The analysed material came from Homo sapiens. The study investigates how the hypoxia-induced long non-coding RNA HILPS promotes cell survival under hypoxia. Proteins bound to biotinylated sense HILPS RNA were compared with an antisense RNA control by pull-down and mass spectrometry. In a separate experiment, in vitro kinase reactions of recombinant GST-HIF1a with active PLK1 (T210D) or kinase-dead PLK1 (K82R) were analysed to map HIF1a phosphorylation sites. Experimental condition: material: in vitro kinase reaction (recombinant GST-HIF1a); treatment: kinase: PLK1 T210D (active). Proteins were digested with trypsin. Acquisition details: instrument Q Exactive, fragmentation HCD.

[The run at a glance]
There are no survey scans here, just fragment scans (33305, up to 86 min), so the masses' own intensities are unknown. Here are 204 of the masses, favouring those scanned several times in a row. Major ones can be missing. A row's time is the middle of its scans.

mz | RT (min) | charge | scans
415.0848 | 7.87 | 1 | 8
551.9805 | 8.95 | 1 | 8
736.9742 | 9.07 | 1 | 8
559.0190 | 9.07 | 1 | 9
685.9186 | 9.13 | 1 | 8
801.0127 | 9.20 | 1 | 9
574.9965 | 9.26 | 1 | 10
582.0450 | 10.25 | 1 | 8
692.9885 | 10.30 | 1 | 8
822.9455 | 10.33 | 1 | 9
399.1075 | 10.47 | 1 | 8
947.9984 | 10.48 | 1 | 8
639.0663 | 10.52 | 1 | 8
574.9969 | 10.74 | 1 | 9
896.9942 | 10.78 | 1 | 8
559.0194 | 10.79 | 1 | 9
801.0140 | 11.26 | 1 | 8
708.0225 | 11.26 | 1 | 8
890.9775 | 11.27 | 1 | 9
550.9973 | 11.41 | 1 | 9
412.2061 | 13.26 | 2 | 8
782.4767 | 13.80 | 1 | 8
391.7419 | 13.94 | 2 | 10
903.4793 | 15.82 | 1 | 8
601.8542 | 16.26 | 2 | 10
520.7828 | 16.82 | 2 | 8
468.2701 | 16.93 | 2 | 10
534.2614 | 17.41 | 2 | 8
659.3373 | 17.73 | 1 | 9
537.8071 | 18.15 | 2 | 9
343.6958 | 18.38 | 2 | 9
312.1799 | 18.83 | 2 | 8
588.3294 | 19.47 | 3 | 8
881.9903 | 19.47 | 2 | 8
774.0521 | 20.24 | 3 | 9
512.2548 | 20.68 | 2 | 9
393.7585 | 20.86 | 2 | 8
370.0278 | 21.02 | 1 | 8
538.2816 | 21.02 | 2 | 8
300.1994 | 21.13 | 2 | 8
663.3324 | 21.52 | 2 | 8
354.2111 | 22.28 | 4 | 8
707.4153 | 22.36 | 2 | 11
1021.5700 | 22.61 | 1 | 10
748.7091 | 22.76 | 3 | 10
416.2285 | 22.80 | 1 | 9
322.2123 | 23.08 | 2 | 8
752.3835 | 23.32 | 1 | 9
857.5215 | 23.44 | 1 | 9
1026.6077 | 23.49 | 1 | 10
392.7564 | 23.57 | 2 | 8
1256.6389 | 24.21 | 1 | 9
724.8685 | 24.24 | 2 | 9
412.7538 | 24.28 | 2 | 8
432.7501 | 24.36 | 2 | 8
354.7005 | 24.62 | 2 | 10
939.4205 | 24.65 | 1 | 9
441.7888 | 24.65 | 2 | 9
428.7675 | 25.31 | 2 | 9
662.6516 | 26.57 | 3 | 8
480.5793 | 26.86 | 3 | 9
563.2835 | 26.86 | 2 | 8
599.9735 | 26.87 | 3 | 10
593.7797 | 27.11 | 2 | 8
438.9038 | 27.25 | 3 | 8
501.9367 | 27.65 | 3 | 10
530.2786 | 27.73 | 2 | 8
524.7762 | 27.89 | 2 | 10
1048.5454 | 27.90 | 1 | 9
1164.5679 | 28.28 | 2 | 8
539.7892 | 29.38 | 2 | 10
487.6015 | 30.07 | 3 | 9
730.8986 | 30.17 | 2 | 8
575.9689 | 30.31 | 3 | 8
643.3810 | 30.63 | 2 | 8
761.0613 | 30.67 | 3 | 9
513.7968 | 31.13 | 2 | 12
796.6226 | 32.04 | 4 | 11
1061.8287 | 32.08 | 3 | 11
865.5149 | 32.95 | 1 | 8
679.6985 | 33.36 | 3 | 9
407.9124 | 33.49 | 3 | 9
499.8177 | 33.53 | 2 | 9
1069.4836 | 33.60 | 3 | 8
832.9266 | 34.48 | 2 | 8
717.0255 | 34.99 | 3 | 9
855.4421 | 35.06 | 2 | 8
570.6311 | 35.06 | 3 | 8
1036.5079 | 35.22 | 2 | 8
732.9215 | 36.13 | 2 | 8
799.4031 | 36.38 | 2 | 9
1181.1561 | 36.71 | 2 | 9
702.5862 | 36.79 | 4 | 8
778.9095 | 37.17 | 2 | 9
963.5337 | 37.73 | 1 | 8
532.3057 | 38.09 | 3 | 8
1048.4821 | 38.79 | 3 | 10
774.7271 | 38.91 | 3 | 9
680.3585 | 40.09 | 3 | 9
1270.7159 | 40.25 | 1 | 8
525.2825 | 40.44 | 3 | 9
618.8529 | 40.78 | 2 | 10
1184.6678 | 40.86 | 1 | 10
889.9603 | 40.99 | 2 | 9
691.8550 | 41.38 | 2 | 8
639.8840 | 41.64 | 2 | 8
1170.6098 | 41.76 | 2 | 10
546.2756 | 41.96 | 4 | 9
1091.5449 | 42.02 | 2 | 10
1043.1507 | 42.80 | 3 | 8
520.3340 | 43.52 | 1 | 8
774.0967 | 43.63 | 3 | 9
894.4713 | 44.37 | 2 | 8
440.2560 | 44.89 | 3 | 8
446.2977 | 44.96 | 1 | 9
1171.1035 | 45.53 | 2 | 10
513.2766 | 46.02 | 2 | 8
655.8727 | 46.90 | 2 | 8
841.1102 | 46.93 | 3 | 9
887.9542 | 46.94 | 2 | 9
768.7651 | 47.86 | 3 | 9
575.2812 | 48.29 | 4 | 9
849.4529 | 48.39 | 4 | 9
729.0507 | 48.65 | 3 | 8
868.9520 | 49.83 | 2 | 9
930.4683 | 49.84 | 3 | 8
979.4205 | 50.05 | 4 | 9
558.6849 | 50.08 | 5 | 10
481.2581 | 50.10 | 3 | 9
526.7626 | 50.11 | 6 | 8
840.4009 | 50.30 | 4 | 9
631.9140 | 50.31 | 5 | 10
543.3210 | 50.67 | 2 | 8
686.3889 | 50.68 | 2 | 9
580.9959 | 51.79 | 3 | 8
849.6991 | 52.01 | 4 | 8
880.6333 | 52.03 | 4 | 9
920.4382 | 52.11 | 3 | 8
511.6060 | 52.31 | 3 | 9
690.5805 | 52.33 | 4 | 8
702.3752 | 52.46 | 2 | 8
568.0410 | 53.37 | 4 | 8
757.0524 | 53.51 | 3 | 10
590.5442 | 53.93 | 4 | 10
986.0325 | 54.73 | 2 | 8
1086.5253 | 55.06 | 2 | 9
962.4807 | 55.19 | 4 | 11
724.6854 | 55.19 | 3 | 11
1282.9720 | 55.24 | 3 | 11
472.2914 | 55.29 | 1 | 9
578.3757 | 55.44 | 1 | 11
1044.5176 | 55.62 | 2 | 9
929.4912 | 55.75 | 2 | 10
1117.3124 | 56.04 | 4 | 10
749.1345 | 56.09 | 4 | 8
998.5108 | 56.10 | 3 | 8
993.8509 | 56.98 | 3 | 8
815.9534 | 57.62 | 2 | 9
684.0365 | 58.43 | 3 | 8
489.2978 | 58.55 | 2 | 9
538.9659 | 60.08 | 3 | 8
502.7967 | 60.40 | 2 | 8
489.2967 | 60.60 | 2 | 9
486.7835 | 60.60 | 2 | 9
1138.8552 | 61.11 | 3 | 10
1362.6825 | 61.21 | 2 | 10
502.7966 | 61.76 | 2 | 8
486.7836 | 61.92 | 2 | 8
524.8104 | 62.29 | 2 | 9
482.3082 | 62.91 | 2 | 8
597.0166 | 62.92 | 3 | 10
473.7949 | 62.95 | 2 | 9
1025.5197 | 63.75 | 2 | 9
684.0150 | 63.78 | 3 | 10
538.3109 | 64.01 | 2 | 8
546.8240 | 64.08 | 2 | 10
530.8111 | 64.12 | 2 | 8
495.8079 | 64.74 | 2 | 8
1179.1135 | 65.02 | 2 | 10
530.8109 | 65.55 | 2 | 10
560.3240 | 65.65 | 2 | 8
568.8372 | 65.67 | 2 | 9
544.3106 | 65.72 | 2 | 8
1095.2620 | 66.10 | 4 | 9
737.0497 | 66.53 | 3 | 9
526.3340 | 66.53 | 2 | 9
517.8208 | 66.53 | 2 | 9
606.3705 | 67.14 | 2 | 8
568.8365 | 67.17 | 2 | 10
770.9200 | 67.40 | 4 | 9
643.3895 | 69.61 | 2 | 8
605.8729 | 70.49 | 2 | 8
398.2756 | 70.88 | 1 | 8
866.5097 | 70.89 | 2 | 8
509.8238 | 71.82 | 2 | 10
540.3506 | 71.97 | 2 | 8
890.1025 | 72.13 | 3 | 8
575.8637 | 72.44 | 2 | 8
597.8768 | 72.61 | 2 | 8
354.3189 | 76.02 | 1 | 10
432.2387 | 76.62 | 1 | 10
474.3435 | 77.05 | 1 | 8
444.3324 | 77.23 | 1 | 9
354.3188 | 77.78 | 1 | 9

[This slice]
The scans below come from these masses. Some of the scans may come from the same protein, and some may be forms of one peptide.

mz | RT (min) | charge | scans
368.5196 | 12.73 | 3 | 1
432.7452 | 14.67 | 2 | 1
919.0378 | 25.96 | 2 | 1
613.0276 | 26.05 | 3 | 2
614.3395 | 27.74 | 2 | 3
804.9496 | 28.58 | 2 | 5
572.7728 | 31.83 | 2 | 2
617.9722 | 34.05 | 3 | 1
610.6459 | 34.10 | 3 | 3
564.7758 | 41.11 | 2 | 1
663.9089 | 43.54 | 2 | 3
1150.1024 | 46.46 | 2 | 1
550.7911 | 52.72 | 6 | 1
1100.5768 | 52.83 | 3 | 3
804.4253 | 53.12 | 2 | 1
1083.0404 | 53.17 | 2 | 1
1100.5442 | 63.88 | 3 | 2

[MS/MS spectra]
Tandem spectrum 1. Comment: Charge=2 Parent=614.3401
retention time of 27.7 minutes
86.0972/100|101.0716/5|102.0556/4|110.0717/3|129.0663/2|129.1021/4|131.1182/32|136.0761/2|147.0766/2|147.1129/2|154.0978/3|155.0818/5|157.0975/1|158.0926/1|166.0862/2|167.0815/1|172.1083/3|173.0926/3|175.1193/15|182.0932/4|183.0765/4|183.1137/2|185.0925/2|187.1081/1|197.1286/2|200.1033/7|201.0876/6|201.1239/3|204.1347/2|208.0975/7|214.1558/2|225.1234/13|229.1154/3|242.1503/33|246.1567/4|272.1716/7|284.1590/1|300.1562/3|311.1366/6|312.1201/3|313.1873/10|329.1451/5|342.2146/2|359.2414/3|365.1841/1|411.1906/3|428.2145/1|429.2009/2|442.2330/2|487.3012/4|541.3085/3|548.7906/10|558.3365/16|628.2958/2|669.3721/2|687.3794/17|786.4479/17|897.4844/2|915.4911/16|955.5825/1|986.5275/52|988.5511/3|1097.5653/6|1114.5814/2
Top hit: IQAEVEAQLAR (confidence 99%)
Source protein: Unconventional myosin-VI (MYO6, Q9UM54)
Assigned peaks: imm(L/I) at 86.0972, imm(Q) at 101.0716, imm(E) at 102.0556, y1-NH3 at 158.0926, QA-CO internal at 172.1083, AE-CO internal at 173.0926, y1 at 175.1193, AE-H2O internal at 183.0765, QA internal at 200.1033, AE internal at 201.0876, a2 at 214.1558, b2-NH3 at 225.1234, b2 at 242.1503, y2 at 246.1567, AEV internal at 300.1562, QAE-H2O internal at 311.1366, b3 at 313.1873, QAE internal at 329.1451, y3-NH3 at 342.2146, y3 at 359.2414, QAEV internal at 428.2145, AEVE internal at 429.2009, b4 at 442.2330, y4 at 487.3012, y10-H2O^2 at 548.7906, y5 at 558.3365, y6-H2O at 669.3721, y6 at 687.3794, y7 at 786.4479, y8-H2O at 897.4844, y8 at 915.4911, y9 at 986.5275, y10-NH3 at 1097.5653, y10 at 1114.5814

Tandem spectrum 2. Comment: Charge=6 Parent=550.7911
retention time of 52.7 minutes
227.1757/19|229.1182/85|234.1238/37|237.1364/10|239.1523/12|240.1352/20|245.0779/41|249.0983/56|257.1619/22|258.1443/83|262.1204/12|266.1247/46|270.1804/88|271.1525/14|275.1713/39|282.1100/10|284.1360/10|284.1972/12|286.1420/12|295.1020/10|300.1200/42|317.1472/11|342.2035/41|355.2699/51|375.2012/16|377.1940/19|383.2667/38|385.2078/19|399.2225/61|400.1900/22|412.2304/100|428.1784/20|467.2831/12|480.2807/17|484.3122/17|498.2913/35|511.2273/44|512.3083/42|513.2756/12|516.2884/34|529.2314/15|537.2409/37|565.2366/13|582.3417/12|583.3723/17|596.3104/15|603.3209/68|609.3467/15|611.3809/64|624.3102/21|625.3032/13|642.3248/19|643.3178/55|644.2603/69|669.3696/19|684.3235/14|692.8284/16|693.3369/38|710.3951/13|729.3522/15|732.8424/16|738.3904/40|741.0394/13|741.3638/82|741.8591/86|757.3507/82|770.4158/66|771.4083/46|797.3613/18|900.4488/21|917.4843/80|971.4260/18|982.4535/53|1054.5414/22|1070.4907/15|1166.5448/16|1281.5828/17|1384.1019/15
Top hit: LVGILDILDEENRLPQPSDQHFTSAVHQK (confidence 90%)
Source protein: Unconventional myosin-VI (MYO6, Q9UM54)
Assigned peaks: y2-H2O at 257.1619, y2-NH3 at 258.1443, b3 at 270.1804, y2 at 275.1713, PSD-H2O internal at 282.1100, GIL internal at 284.1972, PSD internal at 300.1200, ILD internal at 342.2035, a4 at 355.2699, y7-NH3^2 at 377.1940, b4 at 383.2667, GILD internal at 399.2225, y3 at 412.2304, QPSD internal at 428.1784, ENRL internal at 513.2756, PSDQH internal at 565.2366, y5 at 582.3417, b6 at 611.3809, y6 at 669.3696, y12-NH3^2 at 684.3235, y12^2 at 692.8284, y13-NH3^2 at 732.8424, y13^2 at 741.3638, y13^2 13C at 741.8591, y7 at 770.4158, y8-NH3 at 900.4488, y8 at 917.4843, y9 at 1054.5414

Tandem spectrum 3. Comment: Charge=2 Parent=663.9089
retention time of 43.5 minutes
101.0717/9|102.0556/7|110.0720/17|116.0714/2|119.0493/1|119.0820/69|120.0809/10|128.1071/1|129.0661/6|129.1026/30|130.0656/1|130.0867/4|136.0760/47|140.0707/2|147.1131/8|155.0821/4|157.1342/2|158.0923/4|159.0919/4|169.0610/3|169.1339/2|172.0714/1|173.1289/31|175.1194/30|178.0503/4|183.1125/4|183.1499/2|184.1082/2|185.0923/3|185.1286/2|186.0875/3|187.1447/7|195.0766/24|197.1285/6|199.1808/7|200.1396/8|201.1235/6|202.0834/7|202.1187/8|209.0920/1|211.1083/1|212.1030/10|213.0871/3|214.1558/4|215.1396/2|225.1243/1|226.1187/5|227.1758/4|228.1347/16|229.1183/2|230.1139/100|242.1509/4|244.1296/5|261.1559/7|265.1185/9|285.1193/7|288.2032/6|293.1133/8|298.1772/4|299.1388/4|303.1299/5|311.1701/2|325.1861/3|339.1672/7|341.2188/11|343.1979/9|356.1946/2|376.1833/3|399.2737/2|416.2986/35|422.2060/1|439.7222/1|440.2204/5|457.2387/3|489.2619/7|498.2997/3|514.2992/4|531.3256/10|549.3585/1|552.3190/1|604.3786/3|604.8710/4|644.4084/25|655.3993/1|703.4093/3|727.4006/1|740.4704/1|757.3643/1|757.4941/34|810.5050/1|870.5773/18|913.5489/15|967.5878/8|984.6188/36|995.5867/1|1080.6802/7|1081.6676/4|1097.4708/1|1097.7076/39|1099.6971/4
Top hit: TQLNLLLDKLR (confidence 99%)
Source protein: Unconventional myosin-VI (MYO6, Q9UM54)
Assigned peaks: imm(Q) at 101.0717, y1-NH3 at 158.0923, y1 at 175.1194, LL-CO internal at 199.1808, LN-CO internal at 200.1396, LD-CO internal at 201.1235, a2 at 202.1187, b2-H2O at 212.1030, b2-NH3 at 213.0871, QL-CO internal at 214.1558, LL internal at 227.1758, LN internal at 228.1347, LD internal at 229.1183, b2 at 230.1139, QL internal at 242.1509, DK internal at 244.1296, y2 at 288.2032, b3-H2O at 325.1861, LNL internal at 341.2188, b3 at 343.1979, QLN internal at 356.1946, y3-NH3 at 399.2737, y3 at 416.2986, b4 at 457.2387, y4-NH3 at 514.2992, y4 at 531.3256, y9^2 at 549.3585, b5-H2O at 552.3190, y10-H2O^2 at 604.3786, y10-NH3^2 at 604.8710, y5 at 644.4084, prec-NH3^2 at 655.3993, y6-NH3 at 740.4704, y6 at 757.4941, y7 at 870.5773, y8-NH3 at 967.5878, y8 at 984.6188, y9-NH3 at 1080.6802, y9 at 1097.7076

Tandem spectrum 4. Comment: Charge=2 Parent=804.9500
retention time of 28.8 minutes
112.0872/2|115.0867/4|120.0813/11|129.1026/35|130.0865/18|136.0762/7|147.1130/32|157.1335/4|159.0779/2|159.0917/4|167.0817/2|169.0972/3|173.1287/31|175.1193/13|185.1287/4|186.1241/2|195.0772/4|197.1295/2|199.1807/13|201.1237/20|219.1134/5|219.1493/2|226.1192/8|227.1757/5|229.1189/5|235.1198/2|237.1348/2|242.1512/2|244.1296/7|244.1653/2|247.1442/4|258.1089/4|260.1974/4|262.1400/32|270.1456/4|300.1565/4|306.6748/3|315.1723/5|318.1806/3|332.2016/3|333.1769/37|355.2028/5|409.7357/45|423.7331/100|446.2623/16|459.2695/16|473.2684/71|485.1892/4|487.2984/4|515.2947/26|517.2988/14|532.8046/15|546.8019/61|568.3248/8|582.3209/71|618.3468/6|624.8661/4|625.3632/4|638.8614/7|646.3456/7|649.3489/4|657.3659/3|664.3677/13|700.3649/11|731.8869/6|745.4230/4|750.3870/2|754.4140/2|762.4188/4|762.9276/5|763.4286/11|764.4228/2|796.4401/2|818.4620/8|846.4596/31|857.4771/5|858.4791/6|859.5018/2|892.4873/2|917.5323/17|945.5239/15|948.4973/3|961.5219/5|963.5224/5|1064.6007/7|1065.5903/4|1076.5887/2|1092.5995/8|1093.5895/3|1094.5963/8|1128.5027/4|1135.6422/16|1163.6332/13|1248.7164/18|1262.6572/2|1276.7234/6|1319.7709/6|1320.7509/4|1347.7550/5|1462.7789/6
Top hit: SLGTRPPHVFAIADK (confidence 99%)
Source protein: Unconventional myosin-VI (MYO6, Q9UM54)
Assigned peaks: imm(R-NH3) at 112.0872, imm(F) at 120.0813, y1-H2O at 129.1026, y1-NH3 at 130.0865, y1 at 147.1130, AI-CO internal at 157.1335, GT internal at 159.0779, a2 at 173.1287, AI internal at 185.1287, b2 at 201.1237, FA internal at 219.1134, VF-CO internal at 219.1493, PH internal at 235.1198, HV internal at 237.1348, y2-H2O at 244.1296, VF internal at 247.1442, y2 at 262.1400, IAD internal at 300.1565, VFA internal at 318.1806, y3 at 333.1769, b7^2 at 355.2028, b8^2 at 423.7331, y4 at 446.2623, b9^2 at 473.2684, a5 at 487.2984, b5 at 515.2947, y5 at 517.2988, b10^2 at 546.8019, b11^2 at 582.3209, b12^2 at 638.8614, PPHVFA internal at 649.3489, y6 at 664.3677, y7-H2O at 745.4230, y7 at 763.4286, prec-NH3^2 at 796.4401, a8 at 818.4620, b8 at 846.4596, a9 at 917.5323, b9 at 945.5239, a10 at 1064.6007, y10-H2O at 1076.5887, b10 at 1092.5995, y10 at 1094.5963, a11 at 1135.6422, b11 at 1163.6332, a12 at 1248.7164, b12 at 1276.7234, b13 at 1347.7550, b14 at 1462.7789

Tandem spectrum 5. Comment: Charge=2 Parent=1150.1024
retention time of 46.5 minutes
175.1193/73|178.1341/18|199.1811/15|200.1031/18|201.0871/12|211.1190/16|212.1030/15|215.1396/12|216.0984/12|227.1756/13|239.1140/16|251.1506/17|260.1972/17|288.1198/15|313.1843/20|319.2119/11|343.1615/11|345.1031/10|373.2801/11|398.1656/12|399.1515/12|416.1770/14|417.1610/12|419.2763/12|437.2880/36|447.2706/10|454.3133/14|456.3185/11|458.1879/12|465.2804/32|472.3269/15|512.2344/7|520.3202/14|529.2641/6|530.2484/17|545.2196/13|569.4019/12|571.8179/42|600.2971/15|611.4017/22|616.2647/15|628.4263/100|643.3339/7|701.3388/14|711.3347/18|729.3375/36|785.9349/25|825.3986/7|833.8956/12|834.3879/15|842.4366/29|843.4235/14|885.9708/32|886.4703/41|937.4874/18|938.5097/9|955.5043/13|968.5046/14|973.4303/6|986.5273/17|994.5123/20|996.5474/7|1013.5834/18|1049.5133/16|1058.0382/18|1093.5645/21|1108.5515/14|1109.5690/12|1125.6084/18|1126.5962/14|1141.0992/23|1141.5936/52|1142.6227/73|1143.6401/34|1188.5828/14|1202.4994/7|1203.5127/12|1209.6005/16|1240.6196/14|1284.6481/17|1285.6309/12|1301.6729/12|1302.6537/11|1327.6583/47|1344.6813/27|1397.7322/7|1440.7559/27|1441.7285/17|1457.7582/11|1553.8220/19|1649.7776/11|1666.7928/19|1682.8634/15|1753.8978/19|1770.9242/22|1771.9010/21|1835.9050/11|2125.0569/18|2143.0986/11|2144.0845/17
Top hit: IAQSEAELISDEAQADLALRR (confidence 99%)
Source protein: Unconventional myosin-VI (MYO6, Q9UM54)
Assigned peaks: y1 at 175.1193, AQ internal at 200.1031, EA internal at 201.0871, QS internal at 216.0984, SEA internal at 288.1198, b3 at 313.1843, AQSE internal at 416.1770, SEAE internal at 417.1610, LALR internal at 454.3133, b5-NH3 at 512.2344, b5 at 529.2641, y10^2 at 571.8179, b6 at 600.2971, y5-NH3 at 611.4017, y5 at 628.4263, b7-H2O at 711.3347, b7 at 729.3375, y14^2 at 785.9349, b8-NH3 at 825.3986, b8 at 842.4366, y16^2 at 885.9708, y16^2 13C at 886.4703, b9-H2O at 937.4874, b9 at 955.5043, y9-NH3 at 996.5474, y9 at 1013.5834, y19-NH3^2 at 1049.5133, y19^2 at 1058.0382, y20^2 at 1093.5645, y10-NH3 at 1125.6084, prec-H2O^2 at 1141.0992, prec-NH3^2 at 1141.5936, y10 at 1142.6227, y11-NH3 at 1240.6196, y12-NH3 at 1327.6583, y12 at 1344.6813, y13-NH3 at 1440.7559, y13 at 1457.7582, y14-NH3 at 1553.8220, y15-NH3 at 1682.8634, y16-NH3 at 1753.8978, y16 at 1770.9242, b20 at 2125.0569
Likely co-fragmented peptide: IITHPNFNGNTLDNDIM[Oxidation]LIK (2+), giving b2 at 227.1756, y2 at 260.1972, y3 at 373.2801, b4 at 465.2804, b9 at 994.5123, b10 at 1108.5515, b11 at 1209.6005

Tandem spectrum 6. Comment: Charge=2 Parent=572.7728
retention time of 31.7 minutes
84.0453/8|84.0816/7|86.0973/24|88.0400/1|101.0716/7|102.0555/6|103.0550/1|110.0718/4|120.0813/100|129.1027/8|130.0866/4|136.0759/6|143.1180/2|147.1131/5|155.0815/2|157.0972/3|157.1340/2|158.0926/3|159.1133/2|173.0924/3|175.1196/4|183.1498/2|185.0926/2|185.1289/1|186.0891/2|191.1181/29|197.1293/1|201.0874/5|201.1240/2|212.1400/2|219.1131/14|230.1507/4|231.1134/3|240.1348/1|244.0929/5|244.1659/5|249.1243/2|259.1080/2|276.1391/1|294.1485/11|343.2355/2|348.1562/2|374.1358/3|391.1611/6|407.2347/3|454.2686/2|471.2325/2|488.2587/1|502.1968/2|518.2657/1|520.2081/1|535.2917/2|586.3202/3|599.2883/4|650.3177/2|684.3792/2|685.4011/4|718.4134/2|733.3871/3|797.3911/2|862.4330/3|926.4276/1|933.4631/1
Top hit: FAEFDQIM[Oxidation]K (confidence 99%)
Source protein: Unconventional myosin-VI (MYO6, Q9UM54)
Assigned peaks: imm(E-H2O) at 84.0453, imm(K-NH3) at 84.0816, imm(L/I) at 86.0973, imm(D) at 88.0400, imm(Q) at 101.0716, imm(E) at 102.0555, imm(F) at 120.0813, y1-H2O at 129.1027, y1-NH3 at 130.0866, y1 at 147.1131, AE-CO internal at 173.0924, a2 at 191.1181, AE internal at 201.0874, b2 at 219.1131, y2-CH4SO at 230.1507, DQ internal at 244.0929, y2-H2O at 276.1391, y2 at 294.1485, y3-CH4SO at 343.2355, b3 at 348.1562, FDQ internal at 391.1611, y3 at 407.2347, y4-NH3 at 518.2657, EFDQ internal at 520.2081, y4 at 535.2917, y5-CH4SO at 586.3202, y5 at 650.3177, y6-CH4SO at 733.3871, y6 at 797.3911, y7-CH4SO at 862.4330, y7 at 926.4276, y8-CH4SO at 933.4631

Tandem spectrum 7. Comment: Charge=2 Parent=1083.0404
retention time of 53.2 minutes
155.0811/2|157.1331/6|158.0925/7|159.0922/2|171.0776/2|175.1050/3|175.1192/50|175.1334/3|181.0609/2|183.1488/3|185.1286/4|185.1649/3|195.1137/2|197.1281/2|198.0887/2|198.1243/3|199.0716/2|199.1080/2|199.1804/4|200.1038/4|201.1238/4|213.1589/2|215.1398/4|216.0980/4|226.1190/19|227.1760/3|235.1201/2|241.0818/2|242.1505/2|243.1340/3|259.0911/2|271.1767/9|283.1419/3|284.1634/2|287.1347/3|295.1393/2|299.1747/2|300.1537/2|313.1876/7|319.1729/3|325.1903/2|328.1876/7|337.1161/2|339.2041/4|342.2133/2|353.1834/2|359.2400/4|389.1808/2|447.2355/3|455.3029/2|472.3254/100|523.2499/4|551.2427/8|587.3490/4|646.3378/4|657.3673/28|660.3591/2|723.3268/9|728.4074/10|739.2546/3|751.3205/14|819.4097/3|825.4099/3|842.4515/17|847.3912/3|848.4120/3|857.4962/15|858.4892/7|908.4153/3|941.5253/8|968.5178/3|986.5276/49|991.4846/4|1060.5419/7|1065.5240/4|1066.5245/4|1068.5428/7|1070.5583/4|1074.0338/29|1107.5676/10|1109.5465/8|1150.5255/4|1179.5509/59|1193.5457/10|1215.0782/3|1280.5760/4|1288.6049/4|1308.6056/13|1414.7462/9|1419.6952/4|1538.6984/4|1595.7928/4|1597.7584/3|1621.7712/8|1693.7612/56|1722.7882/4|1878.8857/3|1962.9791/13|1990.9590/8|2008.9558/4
Against scan 5, the neutral mass is about 134.12 Da lighter. Recurring here: that scan's b3 and y1. Moved by the same mass: scan 5's b20 to 1990.9590 (b19 here).
Top hit: IAQSEAELISDEAQADLALR with a sodium ion in place of a proton (+21.982 Da); the site is not settled (confidence 90%)
Source protein: Unconventional myosin-VI (MYO6, Q9UM54)
Assigned peaks: a2 at 157.1331, y1-NH3 at 158.0925, y1 at 175.1192, b2 at 185.1286, QS-H2O internal at 198.0887, LI-CO internal at 199.1804, AQ internal at 200.1038, IS internal at 201.1238, EL-CO internal at 215.1398, QS internal at 216.0980, LI internal at 227.1760, EL internal at 243.1340, y2-NH3 at 271.1767, AQS internal at 287.1347, ADL internal at 300.1537, b3 at 313.1876, y3-NH3 at 342.2133, y3 at 359.2400, y4-NH3 at 455.3029, y4 at 472.3254, a5 at 523.2499, b5 at 551.2427, y5 at 587.3490, a7 at 723.3268, b7 at 751.3205, b8-NH3 at 847.3912, y9-H2O at 968.5178, y9 at 986.5276, prec-H2O^2 at 1074.0338, b11 at 1179.5509, b12 at 1308.6056, y13 at 1414.7462, b16 at 1693.7612, b19 at 1990.9590

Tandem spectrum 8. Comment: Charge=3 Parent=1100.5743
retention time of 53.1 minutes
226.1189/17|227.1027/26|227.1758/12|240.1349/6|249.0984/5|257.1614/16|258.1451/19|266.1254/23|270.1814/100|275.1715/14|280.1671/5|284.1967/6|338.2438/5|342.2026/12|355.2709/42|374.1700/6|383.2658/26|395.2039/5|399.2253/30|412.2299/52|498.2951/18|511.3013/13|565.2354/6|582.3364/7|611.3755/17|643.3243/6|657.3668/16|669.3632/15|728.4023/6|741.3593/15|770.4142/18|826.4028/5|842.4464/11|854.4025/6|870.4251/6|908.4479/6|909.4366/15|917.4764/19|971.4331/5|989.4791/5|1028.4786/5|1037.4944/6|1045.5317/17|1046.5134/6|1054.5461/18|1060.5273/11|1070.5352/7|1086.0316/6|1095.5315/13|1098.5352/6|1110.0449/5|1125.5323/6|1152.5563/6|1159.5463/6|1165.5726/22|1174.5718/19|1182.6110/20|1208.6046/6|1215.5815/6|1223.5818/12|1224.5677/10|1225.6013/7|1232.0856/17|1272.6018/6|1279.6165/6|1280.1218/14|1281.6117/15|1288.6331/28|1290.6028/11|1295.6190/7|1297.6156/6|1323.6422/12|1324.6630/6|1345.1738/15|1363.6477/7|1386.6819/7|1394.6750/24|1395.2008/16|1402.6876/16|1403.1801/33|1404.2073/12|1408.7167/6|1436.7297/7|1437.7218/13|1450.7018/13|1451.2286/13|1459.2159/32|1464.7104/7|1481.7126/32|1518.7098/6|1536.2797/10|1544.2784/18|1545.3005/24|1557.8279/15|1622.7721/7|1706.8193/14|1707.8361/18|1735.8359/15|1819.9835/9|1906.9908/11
Same neutral mass as scan 2, at another charge and at about the same time. Shared peaks include that scan's y2, y3, y5, y6, y7, y8, y9 and y13^2.
Top hit: LVGILDILDEENRLPQPSDQHFTSAVHQK (confidence 99%)
Source protein: Unconventional myosin-VI (MYO6, Q9UM54)
Assigned peaks: PQ internal at 226.1189, IL internal at 227.1758, y2-H2O at 257.1614, y2-NH3 at 258.1451, QH internal at 266.1254, b3 at 270.1814, y2 at 275.1715, GIL internal at 284.1967, ILD internal at 342.2026, a4 at 355.2709, b4 at 383.2658, y3-NH3 at 395.2039, GILD internal at 399.2253, y3 at 412.2299, y4 at 511.3013, PSDQH internal at 565.2354, y5 at 582.3364, b6 at 611.3755, y6 at 669.3632, y13^2 at 741.3593, y7 at 770.4142, y8 at 917.4764, y18^2 at 1045.5317, y9 at 1054.5461, y19^2 at 1110.0449, y10-NH3 at 1165.5726, y20^2 at 1174.5718, y10 at 1182.6110, y21-NH3^2 at 1223.5818, y21^2 at 1232.0856, y11-H2O at 1279.6165, y22-NH3^2 at 1280.1218, y22^2 at 1288.6331, y11 at 1297.6156, y23^2 at 1345.1738, b25-NH3^2 at 1386.6819, b25^2 at 1395.2008, y24^2 at 1402.6876, y24^2 13C at 1403.1801, y25-NH3^2 at 1450.7018, y25^2 at 1459.2159, y13 at 1481.7126, y27^2 at 1544.2784, y15 at 1706.8193, y15 13C at 1707.8361

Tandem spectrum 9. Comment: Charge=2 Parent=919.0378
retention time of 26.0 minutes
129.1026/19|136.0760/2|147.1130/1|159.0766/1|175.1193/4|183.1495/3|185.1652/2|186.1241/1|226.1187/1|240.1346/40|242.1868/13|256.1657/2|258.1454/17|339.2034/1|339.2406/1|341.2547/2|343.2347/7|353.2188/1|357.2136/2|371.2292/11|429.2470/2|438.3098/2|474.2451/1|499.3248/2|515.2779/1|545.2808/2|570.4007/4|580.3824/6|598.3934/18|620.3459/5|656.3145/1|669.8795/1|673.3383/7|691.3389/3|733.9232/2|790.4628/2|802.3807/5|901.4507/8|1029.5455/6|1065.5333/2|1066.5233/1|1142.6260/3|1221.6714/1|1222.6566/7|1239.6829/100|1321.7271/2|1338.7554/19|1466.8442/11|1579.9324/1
Top hit: GTVIKVPLKVEQANNAR (confidence 99%)
Source protein: Unconventional myosin-VI (MYO6, Q9UM54)
Assigned peaks: b2 at 159.0766, y1 at 175.1193, b3-H2O at 240.1346, IK internal at 242.1868, b3 at 258.1454, KVE-H2O internal at 339.2034, PLK internal at 339.2406, VIK internal at 341.2547, a4 at 343.2347, b4-H2O at 353.2188, KVE internal at 357.2136, b4 at 371.2292, IKVP internal at 438.3098, y4 at 474.2451, b5 at 499.3248, y9^2 at 515.2779, y5 at 545.2808, a6 at 570.4007, b6-H2O at 580.3824, b6 at 598.3934, y11^2 at 620.3459, y6-NH3 at 656.3145, y12^2 at 669.8795, y6 at 673.3383, y13^2 at 733.9232, y14^2 at 790.4628, y7 at 802.3807, y8 at 901.4507, y9 at 1029.5455, y10 at 1142.6260, y11-H2O at 1221.6714, y11-NH3 at 1222.6566, y11 at 1239.6829, y12-NH3 at 1321.7271, y12 at 1338.7554, y13 at 1466.8442, y14 at 1579.9324

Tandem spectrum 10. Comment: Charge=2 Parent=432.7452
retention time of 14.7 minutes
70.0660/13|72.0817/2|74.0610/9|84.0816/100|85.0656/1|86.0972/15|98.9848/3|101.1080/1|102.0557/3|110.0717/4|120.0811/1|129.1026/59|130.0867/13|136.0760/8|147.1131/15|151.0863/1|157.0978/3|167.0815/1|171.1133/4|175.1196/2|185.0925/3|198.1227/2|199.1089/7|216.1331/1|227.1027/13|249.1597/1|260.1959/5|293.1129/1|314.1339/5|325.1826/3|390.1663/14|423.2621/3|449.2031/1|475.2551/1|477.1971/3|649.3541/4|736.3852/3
Top hit: KSPEYLK (confidence 99%)
Source protein: Unconventional myosin-VI (MYO6, Q9UM54)
Assigned peaks: imm(P) at 70.0660, imm(K-NH3) at 84.0816, imm(L/I) at 86.0972, a1 at 101.1080, imm(E) at 102.0557, y1-H2O at 129.1026, y1-NH3 at 130.0867, imm(Y) at 136.0760, y1 at 147.1131, b2-H2O at 198.1227, b2-NH3 at 199.1089, b2 at 216.1331, y2 at 260.1959, SPE internal at 314.1339, y5^2 at 325.1826, PEY internal at 390.1663, y3 at 423.2621, SPEY internal at 477.1971, y5 at 649.3541, y6 at 736.3852

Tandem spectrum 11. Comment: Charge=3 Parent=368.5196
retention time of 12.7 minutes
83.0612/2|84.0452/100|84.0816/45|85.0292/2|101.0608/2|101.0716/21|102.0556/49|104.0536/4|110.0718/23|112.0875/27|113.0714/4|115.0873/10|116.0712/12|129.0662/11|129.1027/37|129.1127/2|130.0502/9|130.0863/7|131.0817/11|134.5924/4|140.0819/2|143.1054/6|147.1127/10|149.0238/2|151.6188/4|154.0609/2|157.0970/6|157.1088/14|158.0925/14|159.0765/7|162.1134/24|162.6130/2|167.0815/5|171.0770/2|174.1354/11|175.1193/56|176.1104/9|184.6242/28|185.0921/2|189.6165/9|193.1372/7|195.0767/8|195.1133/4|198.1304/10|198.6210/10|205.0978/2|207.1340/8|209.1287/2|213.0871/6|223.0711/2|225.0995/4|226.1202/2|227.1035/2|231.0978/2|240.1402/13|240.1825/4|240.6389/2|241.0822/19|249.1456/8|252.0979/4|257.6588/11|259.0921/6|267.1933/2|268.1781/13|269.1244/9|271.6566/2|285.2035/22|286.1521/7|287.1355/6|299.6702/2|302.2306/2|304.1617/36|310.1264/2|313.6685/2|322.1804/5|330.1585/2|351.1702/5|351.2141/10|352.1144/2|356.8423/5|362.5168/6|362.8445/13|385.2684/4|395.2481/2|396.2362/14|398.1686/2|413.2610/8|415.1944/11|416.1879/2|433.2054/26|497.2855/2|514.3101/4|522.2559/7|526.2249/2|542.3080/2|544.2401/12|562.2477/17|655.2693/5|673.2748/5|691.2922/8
Top hit: RKQEEEER (confidence 99%)
Source protein: Unconventional myosin-VI (MYO6, Q9UM54)
Assigned peaks: imm(E-H2O) at 84.0452, imm(K-NH3) at 84.0816, imm(Q) at 101.0716, imm(E) at 102.0556, imm(R-NH3) at 112.0875, a1 at 129.1127, b2-NH3^2 at 134.5924, b2^2 at 143.1054, y1-H2O at 157.1088, y1-NH3 at 158.0925, y1 at 175.1193, b3-H2O^2 at 198.1304, b3-NH3^2 at 198.6210, b3^2 at 207.1340, b2-H2O at 267.1933, b2-NH3 at 268.1781, b4^2 at 271.6566, b2 at 285.2035, y2-H2O at 286.1521, y2-NH3 at 287.1355, y2 at 304.1617, prec-H2O^3 at 362.5168, prec-NH3^3 at 362.8445, a3 at 385.2684, b3-H2O at 395.2481, b3-NH3 at 396.2362, b3 at 413.2610, y3-H2O at 415.1944, y3 at 433.2054, a4 at 514.3101, b4 at 542.3080, y4-H2O at 544.2401, y4 at 562.2477, y5-H2O at 673.2748, y5 at 691.2922

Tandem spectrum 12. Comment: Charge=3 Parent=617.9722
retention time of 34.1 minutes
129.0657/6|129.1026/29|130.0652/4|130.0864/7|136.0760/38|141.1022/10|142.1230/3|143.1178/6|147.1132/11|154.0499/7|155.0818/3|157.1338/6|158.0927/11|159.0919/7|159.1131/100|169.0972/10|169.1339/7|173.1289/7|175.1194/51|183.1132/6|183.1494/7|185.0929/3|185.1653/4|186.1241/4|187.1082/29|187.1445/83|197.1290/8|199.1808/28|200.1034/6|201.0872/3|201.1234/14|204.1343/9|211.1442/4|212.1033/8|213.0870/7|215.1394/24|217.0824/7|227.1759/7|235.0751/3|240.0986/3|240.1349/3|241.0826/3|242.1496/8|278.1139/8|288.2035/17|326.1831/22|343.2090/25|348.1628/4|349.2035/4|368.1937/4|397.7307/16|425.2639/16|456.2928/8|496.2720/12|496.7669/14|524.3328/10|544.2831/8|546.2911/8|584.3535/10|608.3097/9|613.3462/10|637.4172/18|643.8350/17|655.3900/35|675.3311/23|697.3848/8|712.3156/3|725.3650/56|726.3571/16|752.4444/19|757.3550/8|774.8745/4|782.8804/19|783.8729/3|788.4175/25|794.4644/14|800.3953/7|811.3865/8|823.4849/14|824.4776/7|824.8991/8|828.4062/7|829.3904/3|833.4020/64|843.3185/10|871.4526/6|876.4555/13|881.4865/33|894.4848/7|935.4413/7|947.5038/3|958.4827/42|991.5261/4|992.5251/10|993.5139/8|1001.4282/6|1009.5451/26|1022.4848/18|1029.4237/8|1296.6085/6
Top hit: unassigned

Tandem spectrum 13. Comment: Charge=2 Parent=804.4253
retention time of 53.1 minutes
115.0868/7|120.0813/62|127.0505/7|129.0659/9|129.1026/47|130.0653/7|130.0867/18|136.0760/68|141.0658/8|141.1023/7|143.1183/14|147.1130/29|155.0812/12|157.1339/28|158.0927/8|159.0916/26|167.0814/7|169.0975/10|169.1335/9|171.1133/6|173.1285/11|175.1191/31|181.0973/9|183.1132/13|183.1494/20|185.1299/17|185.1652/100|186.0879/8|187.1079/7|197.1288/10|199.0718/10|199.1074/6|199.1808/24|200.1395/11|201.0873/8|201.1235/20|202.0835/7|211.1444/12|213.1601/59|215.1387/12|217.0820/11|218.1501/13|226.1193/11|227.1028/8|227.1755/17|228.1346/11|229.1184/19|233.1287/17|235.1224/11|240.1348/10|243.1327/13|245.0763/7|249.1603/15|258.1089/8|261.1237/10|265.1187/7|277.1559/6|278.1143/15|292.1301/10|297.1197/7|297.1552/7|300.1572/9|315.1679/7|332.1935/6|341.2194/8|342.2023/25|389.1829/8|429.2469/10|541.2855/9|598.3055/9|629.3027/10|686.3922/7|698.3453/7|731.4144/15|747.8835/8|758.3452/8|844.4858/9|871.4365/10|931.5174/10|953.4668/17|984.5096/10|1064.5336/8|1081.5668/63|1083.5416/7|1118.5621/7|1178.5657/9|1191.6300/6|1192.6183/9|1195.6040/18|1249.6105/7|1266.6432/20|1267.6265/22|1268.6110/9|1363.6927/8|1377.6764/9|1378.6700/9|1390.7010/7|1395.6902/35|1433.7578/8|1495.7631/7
Top hit: IVEANPLLEAFGNAK with a sodium ion in place of a proton (+21.982 Da); the site is not settled (confidence 90%)
Source protein: Unconventional myosin-VI (MYO6, Q9UM54)
Assigned peaks: imm(F) at 120.0813, y1-H2O at 129.1026, y1-NH3 at 130.0867, y1 at 147.1130, a2 at 185.1652, y2-H2O at 200.1395, y2-NH3 at 201.1235, b2 at 213.1601, y2 at 218.1501, VEA internal at 300.1572, y3-NH3 at 315.1679, y3 at 332.1935, b3 at 342.2023, y10^2 at 541.2855, y11^2 at 598.3055, y13^2 at 698.3453, y14^2 at 747.8835, y7 at 758.3452, y8 at 871.4365, y9 at 984.5096, y10-NH3 at 1064.5336, y10 at 1081.5668, y11 at 1195.6040, y12-NH3 at 1249.6105, y12 at 1266.6432, y13-H2O at 1377.6764, y13-NH3 at 1378.6700, b13 at 1390.7010, y13 at 1395.6902

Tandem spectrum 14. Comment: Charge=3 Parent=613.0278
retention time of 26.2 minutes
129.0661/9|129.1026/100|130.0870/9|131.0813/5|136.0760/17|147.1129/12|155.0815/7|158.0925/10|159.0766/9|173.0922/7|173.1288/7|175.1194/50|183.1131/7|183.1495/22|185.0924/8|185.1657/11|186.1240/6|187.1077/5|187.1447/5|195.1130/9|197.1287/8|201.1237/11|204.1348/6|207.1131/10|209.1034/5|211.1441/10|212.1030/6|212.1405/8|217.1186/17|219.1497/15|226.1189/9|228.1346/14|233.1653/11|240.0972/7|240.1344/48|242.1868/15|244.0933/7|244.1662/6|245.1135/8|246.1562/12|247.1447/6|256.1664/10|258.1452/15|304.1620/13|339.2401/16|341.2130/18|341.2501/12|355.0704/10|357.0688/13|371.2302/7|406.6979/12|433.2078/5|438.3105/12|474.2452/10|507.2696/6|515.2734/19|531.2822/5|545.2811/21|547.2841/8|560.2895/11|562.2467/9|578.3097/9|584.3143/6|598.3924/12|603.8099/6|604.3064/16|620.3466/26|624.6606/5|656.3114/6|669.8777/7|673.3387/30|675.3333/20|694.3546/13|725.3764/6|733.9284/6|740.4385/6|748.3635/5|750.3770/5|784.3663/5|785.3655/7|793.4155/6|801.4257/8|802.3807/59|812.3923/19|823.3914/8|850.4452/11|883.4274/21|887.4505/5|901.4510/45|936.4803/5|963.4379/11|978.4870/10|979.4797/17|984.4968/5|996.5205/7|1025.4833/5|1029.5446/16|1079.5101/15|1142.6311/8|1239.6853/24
Same neutral mass as scan 9, in a different charge state and at about the same time. Recurring here: that scan's y8, y9, y9^2, y10, y11, y11^2, y12^2 and y13^2.
Top hit: GTVIKVPLKVEQANNAR (confidence 99%)
Source protein: Unconventional myosin-VI (MYO6, Q9UM54)
Assigned peaks: a2 at 131.0813, y1-NH3 at 158.0925, b2 at 159.0766, y1 at 175.1194, b3-H2O at 240.1344, y2 at 246.1562, b3 at 258.1452, PLK internal at 339.2401, b4 at 371.2302, IKVP internal at 438.3105, y4 at 474.2452, y9^2 at 515.2734, y5 at 545.2811, b6 at 598.3924, y11^2 at 620.3466, y6-NH3 at 656.3114, y12^2 at 669.8777, y6 at 673.3387, y13^2 at 733.9284, y7-H2O at 784.3663, y7 at 802.3807, y8 at 901.4510, y9 at 1029.5446, y10 at 1142.6311, y11 at 1239.6853

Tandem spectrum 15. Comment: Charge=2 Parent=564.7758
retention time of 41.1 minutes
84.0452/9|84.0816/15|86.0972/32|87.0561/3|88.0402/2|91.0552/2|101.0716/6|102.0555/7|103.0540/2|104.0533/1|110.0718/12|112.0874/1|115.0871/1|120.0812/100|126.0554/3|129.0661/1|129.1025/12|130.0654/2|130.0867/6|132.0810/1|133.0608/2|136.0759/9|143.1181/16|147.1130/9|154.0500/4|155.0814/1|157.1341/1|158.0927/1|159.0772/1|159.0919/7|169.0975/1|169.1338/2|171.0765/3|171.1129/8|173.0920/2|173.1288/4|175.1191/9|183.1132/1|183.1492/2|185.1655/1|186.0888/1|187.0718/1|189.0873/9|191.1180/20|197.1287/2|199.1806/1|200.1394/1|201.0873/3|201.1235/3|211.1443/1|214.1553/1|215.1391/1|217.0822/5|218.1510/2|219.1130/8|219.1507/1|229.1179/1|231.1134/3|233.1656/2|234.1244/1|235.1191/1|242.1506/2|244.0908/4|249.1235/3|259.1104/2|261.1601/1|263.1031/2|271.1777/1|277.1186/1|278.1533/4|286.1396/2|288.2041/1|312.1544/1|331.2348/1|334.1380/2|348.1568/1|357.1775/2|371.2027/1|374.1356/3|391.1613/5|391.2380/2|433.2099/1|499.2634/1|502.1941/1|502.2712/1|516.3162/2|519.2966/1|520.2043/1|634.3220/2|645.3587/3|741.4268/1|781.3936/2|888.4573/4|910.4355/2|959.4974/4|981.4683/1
Against scan 6, the neutral mass is about 15.99 Da lighter. Recurring here: scan 6's b2, b3 and y1. Moved by the same mass: scan 6's y2 to 278.1533, y3 to 391.2380, y4 to 519.2966, y5 to 634.3220, y6 to 781.3936.
Top hit: FAEFDQIMK (confidence 99%)
Source protein: Unconventional myosin-VI (MYO6, Q9UM54)
Assigned peaks: imm(E-H2O) at 84.0452, imm(K-NH3) at 84.0816, imm(L/I) at 86.0972, imm(D) at 88.0402, imm(Q) at 101.0716, imm(E) at 102.0555, imm(M) at 104.0533, imm(F) at 120.0812, y1-H2O at 129.1025, y1-NH3 at 130.0867, y1 at 147.1130, AE-CO internal at 173.0920, a2 at 191.1180, AE internal at 201.0873, b2 at 219.1130, DQ internal at 244.0908, EF-CO internal at 249.1235, EF-H2O internal at 259.1104, FD internal at 263.1031, EF internal at 277.1186, y2 at 278.1533, b3 at 348.1568, DQI internal at 357.1775, FDQ internal at 391.1613, y3 at 391.2380, y4-NH3 at 502.2712, y4 at 519.2966, EFDQ internal at 520.2043, y5 at 634.3220, y6 at 781.3936, y7 at 910.4355, y8 at 981.4683
Likely co-fragmented peptide: AVAGWEEVLR (2+), giving b2 at 171.1129, y1 at 175.1191, b3 at 242.1506, y2 at 288.2041, y4 at 516.3162, y5 at 645.3587, y7 at 888.4573, y8 at 959.4974

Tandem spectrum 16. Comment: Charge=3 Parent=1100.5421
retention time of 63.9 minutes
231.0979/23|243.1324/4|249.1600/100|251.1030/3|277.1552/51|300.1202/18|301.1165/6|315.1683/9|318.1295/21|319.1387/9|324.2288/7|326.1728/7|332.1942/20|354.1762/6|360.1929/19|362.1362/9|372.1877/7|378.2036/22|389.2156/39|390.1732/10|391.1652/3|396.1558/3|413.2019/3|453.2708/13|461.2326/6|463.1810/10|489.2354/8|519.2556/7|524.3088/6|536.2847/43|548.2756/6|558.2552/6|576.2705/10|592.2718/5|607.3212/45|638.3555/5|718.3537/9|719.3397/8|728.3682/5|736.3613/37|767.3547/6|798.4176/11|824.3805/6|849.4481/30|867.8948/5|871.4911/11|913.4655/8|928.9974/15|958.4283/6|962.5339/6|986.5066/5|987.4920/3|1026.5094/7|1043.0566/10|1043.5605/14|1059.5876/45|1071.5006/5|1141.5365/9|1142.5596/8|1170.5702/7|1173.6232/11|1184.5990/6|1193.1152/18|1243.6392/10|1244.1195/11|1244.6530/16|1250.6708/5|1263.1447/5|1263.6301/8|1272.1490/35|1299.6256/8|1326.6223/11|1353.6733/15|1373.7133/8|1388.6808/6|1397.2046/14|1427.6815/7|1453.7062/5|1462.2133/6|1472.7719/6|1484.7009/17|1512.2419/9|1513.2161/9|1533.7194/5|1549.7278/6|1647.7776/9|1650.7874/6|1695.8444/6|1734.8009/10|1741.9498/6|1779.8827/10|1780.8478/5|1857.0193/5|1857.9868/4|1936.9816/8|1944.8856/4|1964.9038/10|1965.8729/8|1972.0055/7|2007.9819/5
Top hit: YLTESYGTGQDIDDRIVEANPLLEAFGNAK (confidence 99%)
Source protein: Unconventional myosin-VI (MYO6, Q9UM54)
Assigned peaks: TE internal at 231.0979, LE internal at 243.1324, a2 at 249.1600, SY internal at 251.1030, b2 at 277.1552, TES-H2O internal at 300.1202, GQD internal at 301.1165, y3-NH3 at 315.1683, TES internal at 318.1295, FGN internal at 319.1387, PLL internal at 324.2288, y3 at 332.1942, b3-H2O at 360.1929, y4-NH3 at 372.1877, b3 at 378.2036, y4 at 389.2156, PLLE internal at 453.2708, b4-H2O at 489.2354, y5-NH3 at 519.2556, PLLEA internal at 524.3088, y5 at 536.2847, b5-H2O at 576.2705, y6 at 607.3212, y7-H2O at 718.3537, y7-NH3 at 719.3397, y14-NH3^2 at 728.3682, y7 at 736.3613, y8 at 849.4481, y16^2 at 871.4911, y17^2 at 928.9974, y9 at 962.5339, y18^2 at 986.5066, y19^2 at 1043.0566, y19^2 13C at 1043.5605, y10 at 1059.5876, y11 at 1173.6232, y22-NH3^2 at 1184.5990, y22^2 at 1193.1152, y23^2 at 1243.6392, y12 at 1244.6530, y24-H2O^2 at 1263.1447, y24-NH3^2 at 1263.6301, y24^2 at 1272.1490, y25^2 at 1353.6733, y13 at 1373.7133, y26-NH3^2 at 1388.6808, y26^2 at 1397.2046, y14 at 1472.7719, b27^2 at 1484.7009, y28^2 at 1512.2419, y16 at 1741.9498, y17 at 1857.0193, y18 at 1972.0055

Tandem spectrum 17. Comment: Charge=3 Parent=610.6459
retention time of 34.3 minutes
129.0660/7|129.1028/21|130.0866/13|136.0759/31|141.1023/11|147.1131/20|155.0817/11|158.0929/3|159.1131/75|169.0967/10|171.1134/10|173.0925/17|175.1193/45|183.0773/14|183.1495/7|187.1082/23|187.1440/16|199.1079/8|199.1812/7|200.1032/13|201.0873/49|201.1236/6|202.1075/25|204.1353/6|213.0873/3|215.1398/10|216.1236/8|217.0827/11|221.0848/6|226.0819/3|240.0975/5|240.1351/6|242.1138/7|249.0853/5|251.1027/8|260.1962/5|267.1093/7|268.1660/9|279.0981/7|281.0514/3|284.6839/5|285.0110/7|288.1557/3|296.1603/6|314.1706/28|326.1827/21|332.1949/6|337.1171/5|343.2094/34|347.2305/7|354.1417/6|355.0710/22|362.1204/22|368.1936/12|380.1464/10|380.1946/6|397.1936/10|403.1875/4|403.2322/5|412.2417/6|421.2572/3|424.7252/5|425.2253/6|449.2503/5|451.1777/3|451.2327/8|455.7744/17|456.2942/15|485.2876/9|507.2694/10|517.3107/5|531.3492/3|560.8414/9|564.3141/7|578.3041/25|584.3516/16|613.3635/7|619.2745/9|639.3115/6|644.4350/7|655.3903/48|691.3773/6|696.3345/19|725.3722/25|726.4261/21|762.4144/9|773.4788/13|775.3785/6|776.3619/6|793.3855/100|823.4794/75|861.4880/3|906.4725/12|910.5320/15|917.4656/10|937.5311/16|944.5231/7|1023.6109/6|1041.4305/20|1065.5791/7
Top hit: SVTDYAQQNPAAQIPAR (confidence 99%)
Source protein: a variant or close relative of Unconventional myosin-VI (MYO6, Q9UM54)
Assigned peaks: imm(Y) at 136.0759, y1-NH3 at 158.0929, a2 at 159.1131, b2-H2O at 169.0967, y1 at 175.1193, b2 at 187.1082, PAA internal at 240.1351, b3 at 288.1557, y3-NH3 at 326.1827, y3 at 343.2094, PAAQ internal at 368.1936, TDY internal at 380.1464, b4 at 403.1875, y8^2 at 412.2417, y4 at 456.2942, y5 at 584.3516, b6-H2O at 619.2745, y6 at 655.3903, y7 at 726.4261, y8 at 823.4794, y9 at 937.5311, y10 at 1065.5791
Likely co-fragmented peptide: TPLHEIALSIK (2+), giving y1 at 147.1131, b2 at 199.1079, y2 at 260.1962, y3 at 347.2305, b4 at 449.2503, y5 at 531.3492, y6 at 644.4350, b6 at 691.3773, b7 at 762.4144, y7 at 773.4788, y8 at 910.5320

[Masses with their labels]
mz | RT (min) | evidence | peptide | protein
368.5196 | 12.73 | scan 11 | RKQEEEER | MYO6
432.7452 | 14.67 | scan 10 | KSPEYLK | MYO6
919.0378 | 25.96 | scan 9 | GTVIKVPLKVEQANNAR | MYO6
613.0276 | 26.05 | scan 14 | GTVIKVPLKVEQANNAR | MYO6
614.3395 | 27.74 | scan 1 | IQAEVEAQLAR | MYO6
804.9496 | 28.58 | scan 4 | SLGTRPPHVFAIADK | MYO6
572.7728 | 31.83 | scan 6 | FAEFDQIM[Oxidation]K | MYO6
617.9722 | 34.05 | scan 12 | unassigned | -
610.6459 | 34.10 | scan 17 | SVTDYAQQNPAAQIPAR | a variant or close relative of MYO6
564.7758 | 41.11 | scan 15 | FAEFDQIMK | MYO6
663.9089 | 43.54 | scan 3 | TQLNLLLDKLR | MYO6
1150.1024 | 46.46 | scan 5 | IAQSEAELISDEAQADLALRR | MYO6
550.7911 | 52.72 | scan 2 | LVGILDILDEENRLPQPSDQHFTSAVHQK | MYO6
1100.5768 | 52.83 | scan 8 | LVGILDILDEENRLPQPSDQHFTSAVHQK | MYO6
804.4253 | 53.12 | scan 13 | IVEANPLLEAFGNAK with a sodium ion in place of a proton (+21.982 Da) (unlocalised) | MYO6
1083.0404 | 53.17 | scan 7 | IAQSEAELISDEAQADLALR with a sodium ion in place of a proton (+21.982 Da) (unlocalised) | MYO6
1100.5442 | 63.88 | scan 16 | YLTESYGTGQDIDDRIVEANPLLEAFGNAK | MYO6

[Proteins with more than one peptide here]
- Scans 1, 2, 3, 4, 5, 6, 7, 8, 9, 10, 11, 13, 14, 15, 16 and 17: 13 peptides of Unconventional myosin-VI (MYO6, Q9UM54) or of its close relatives.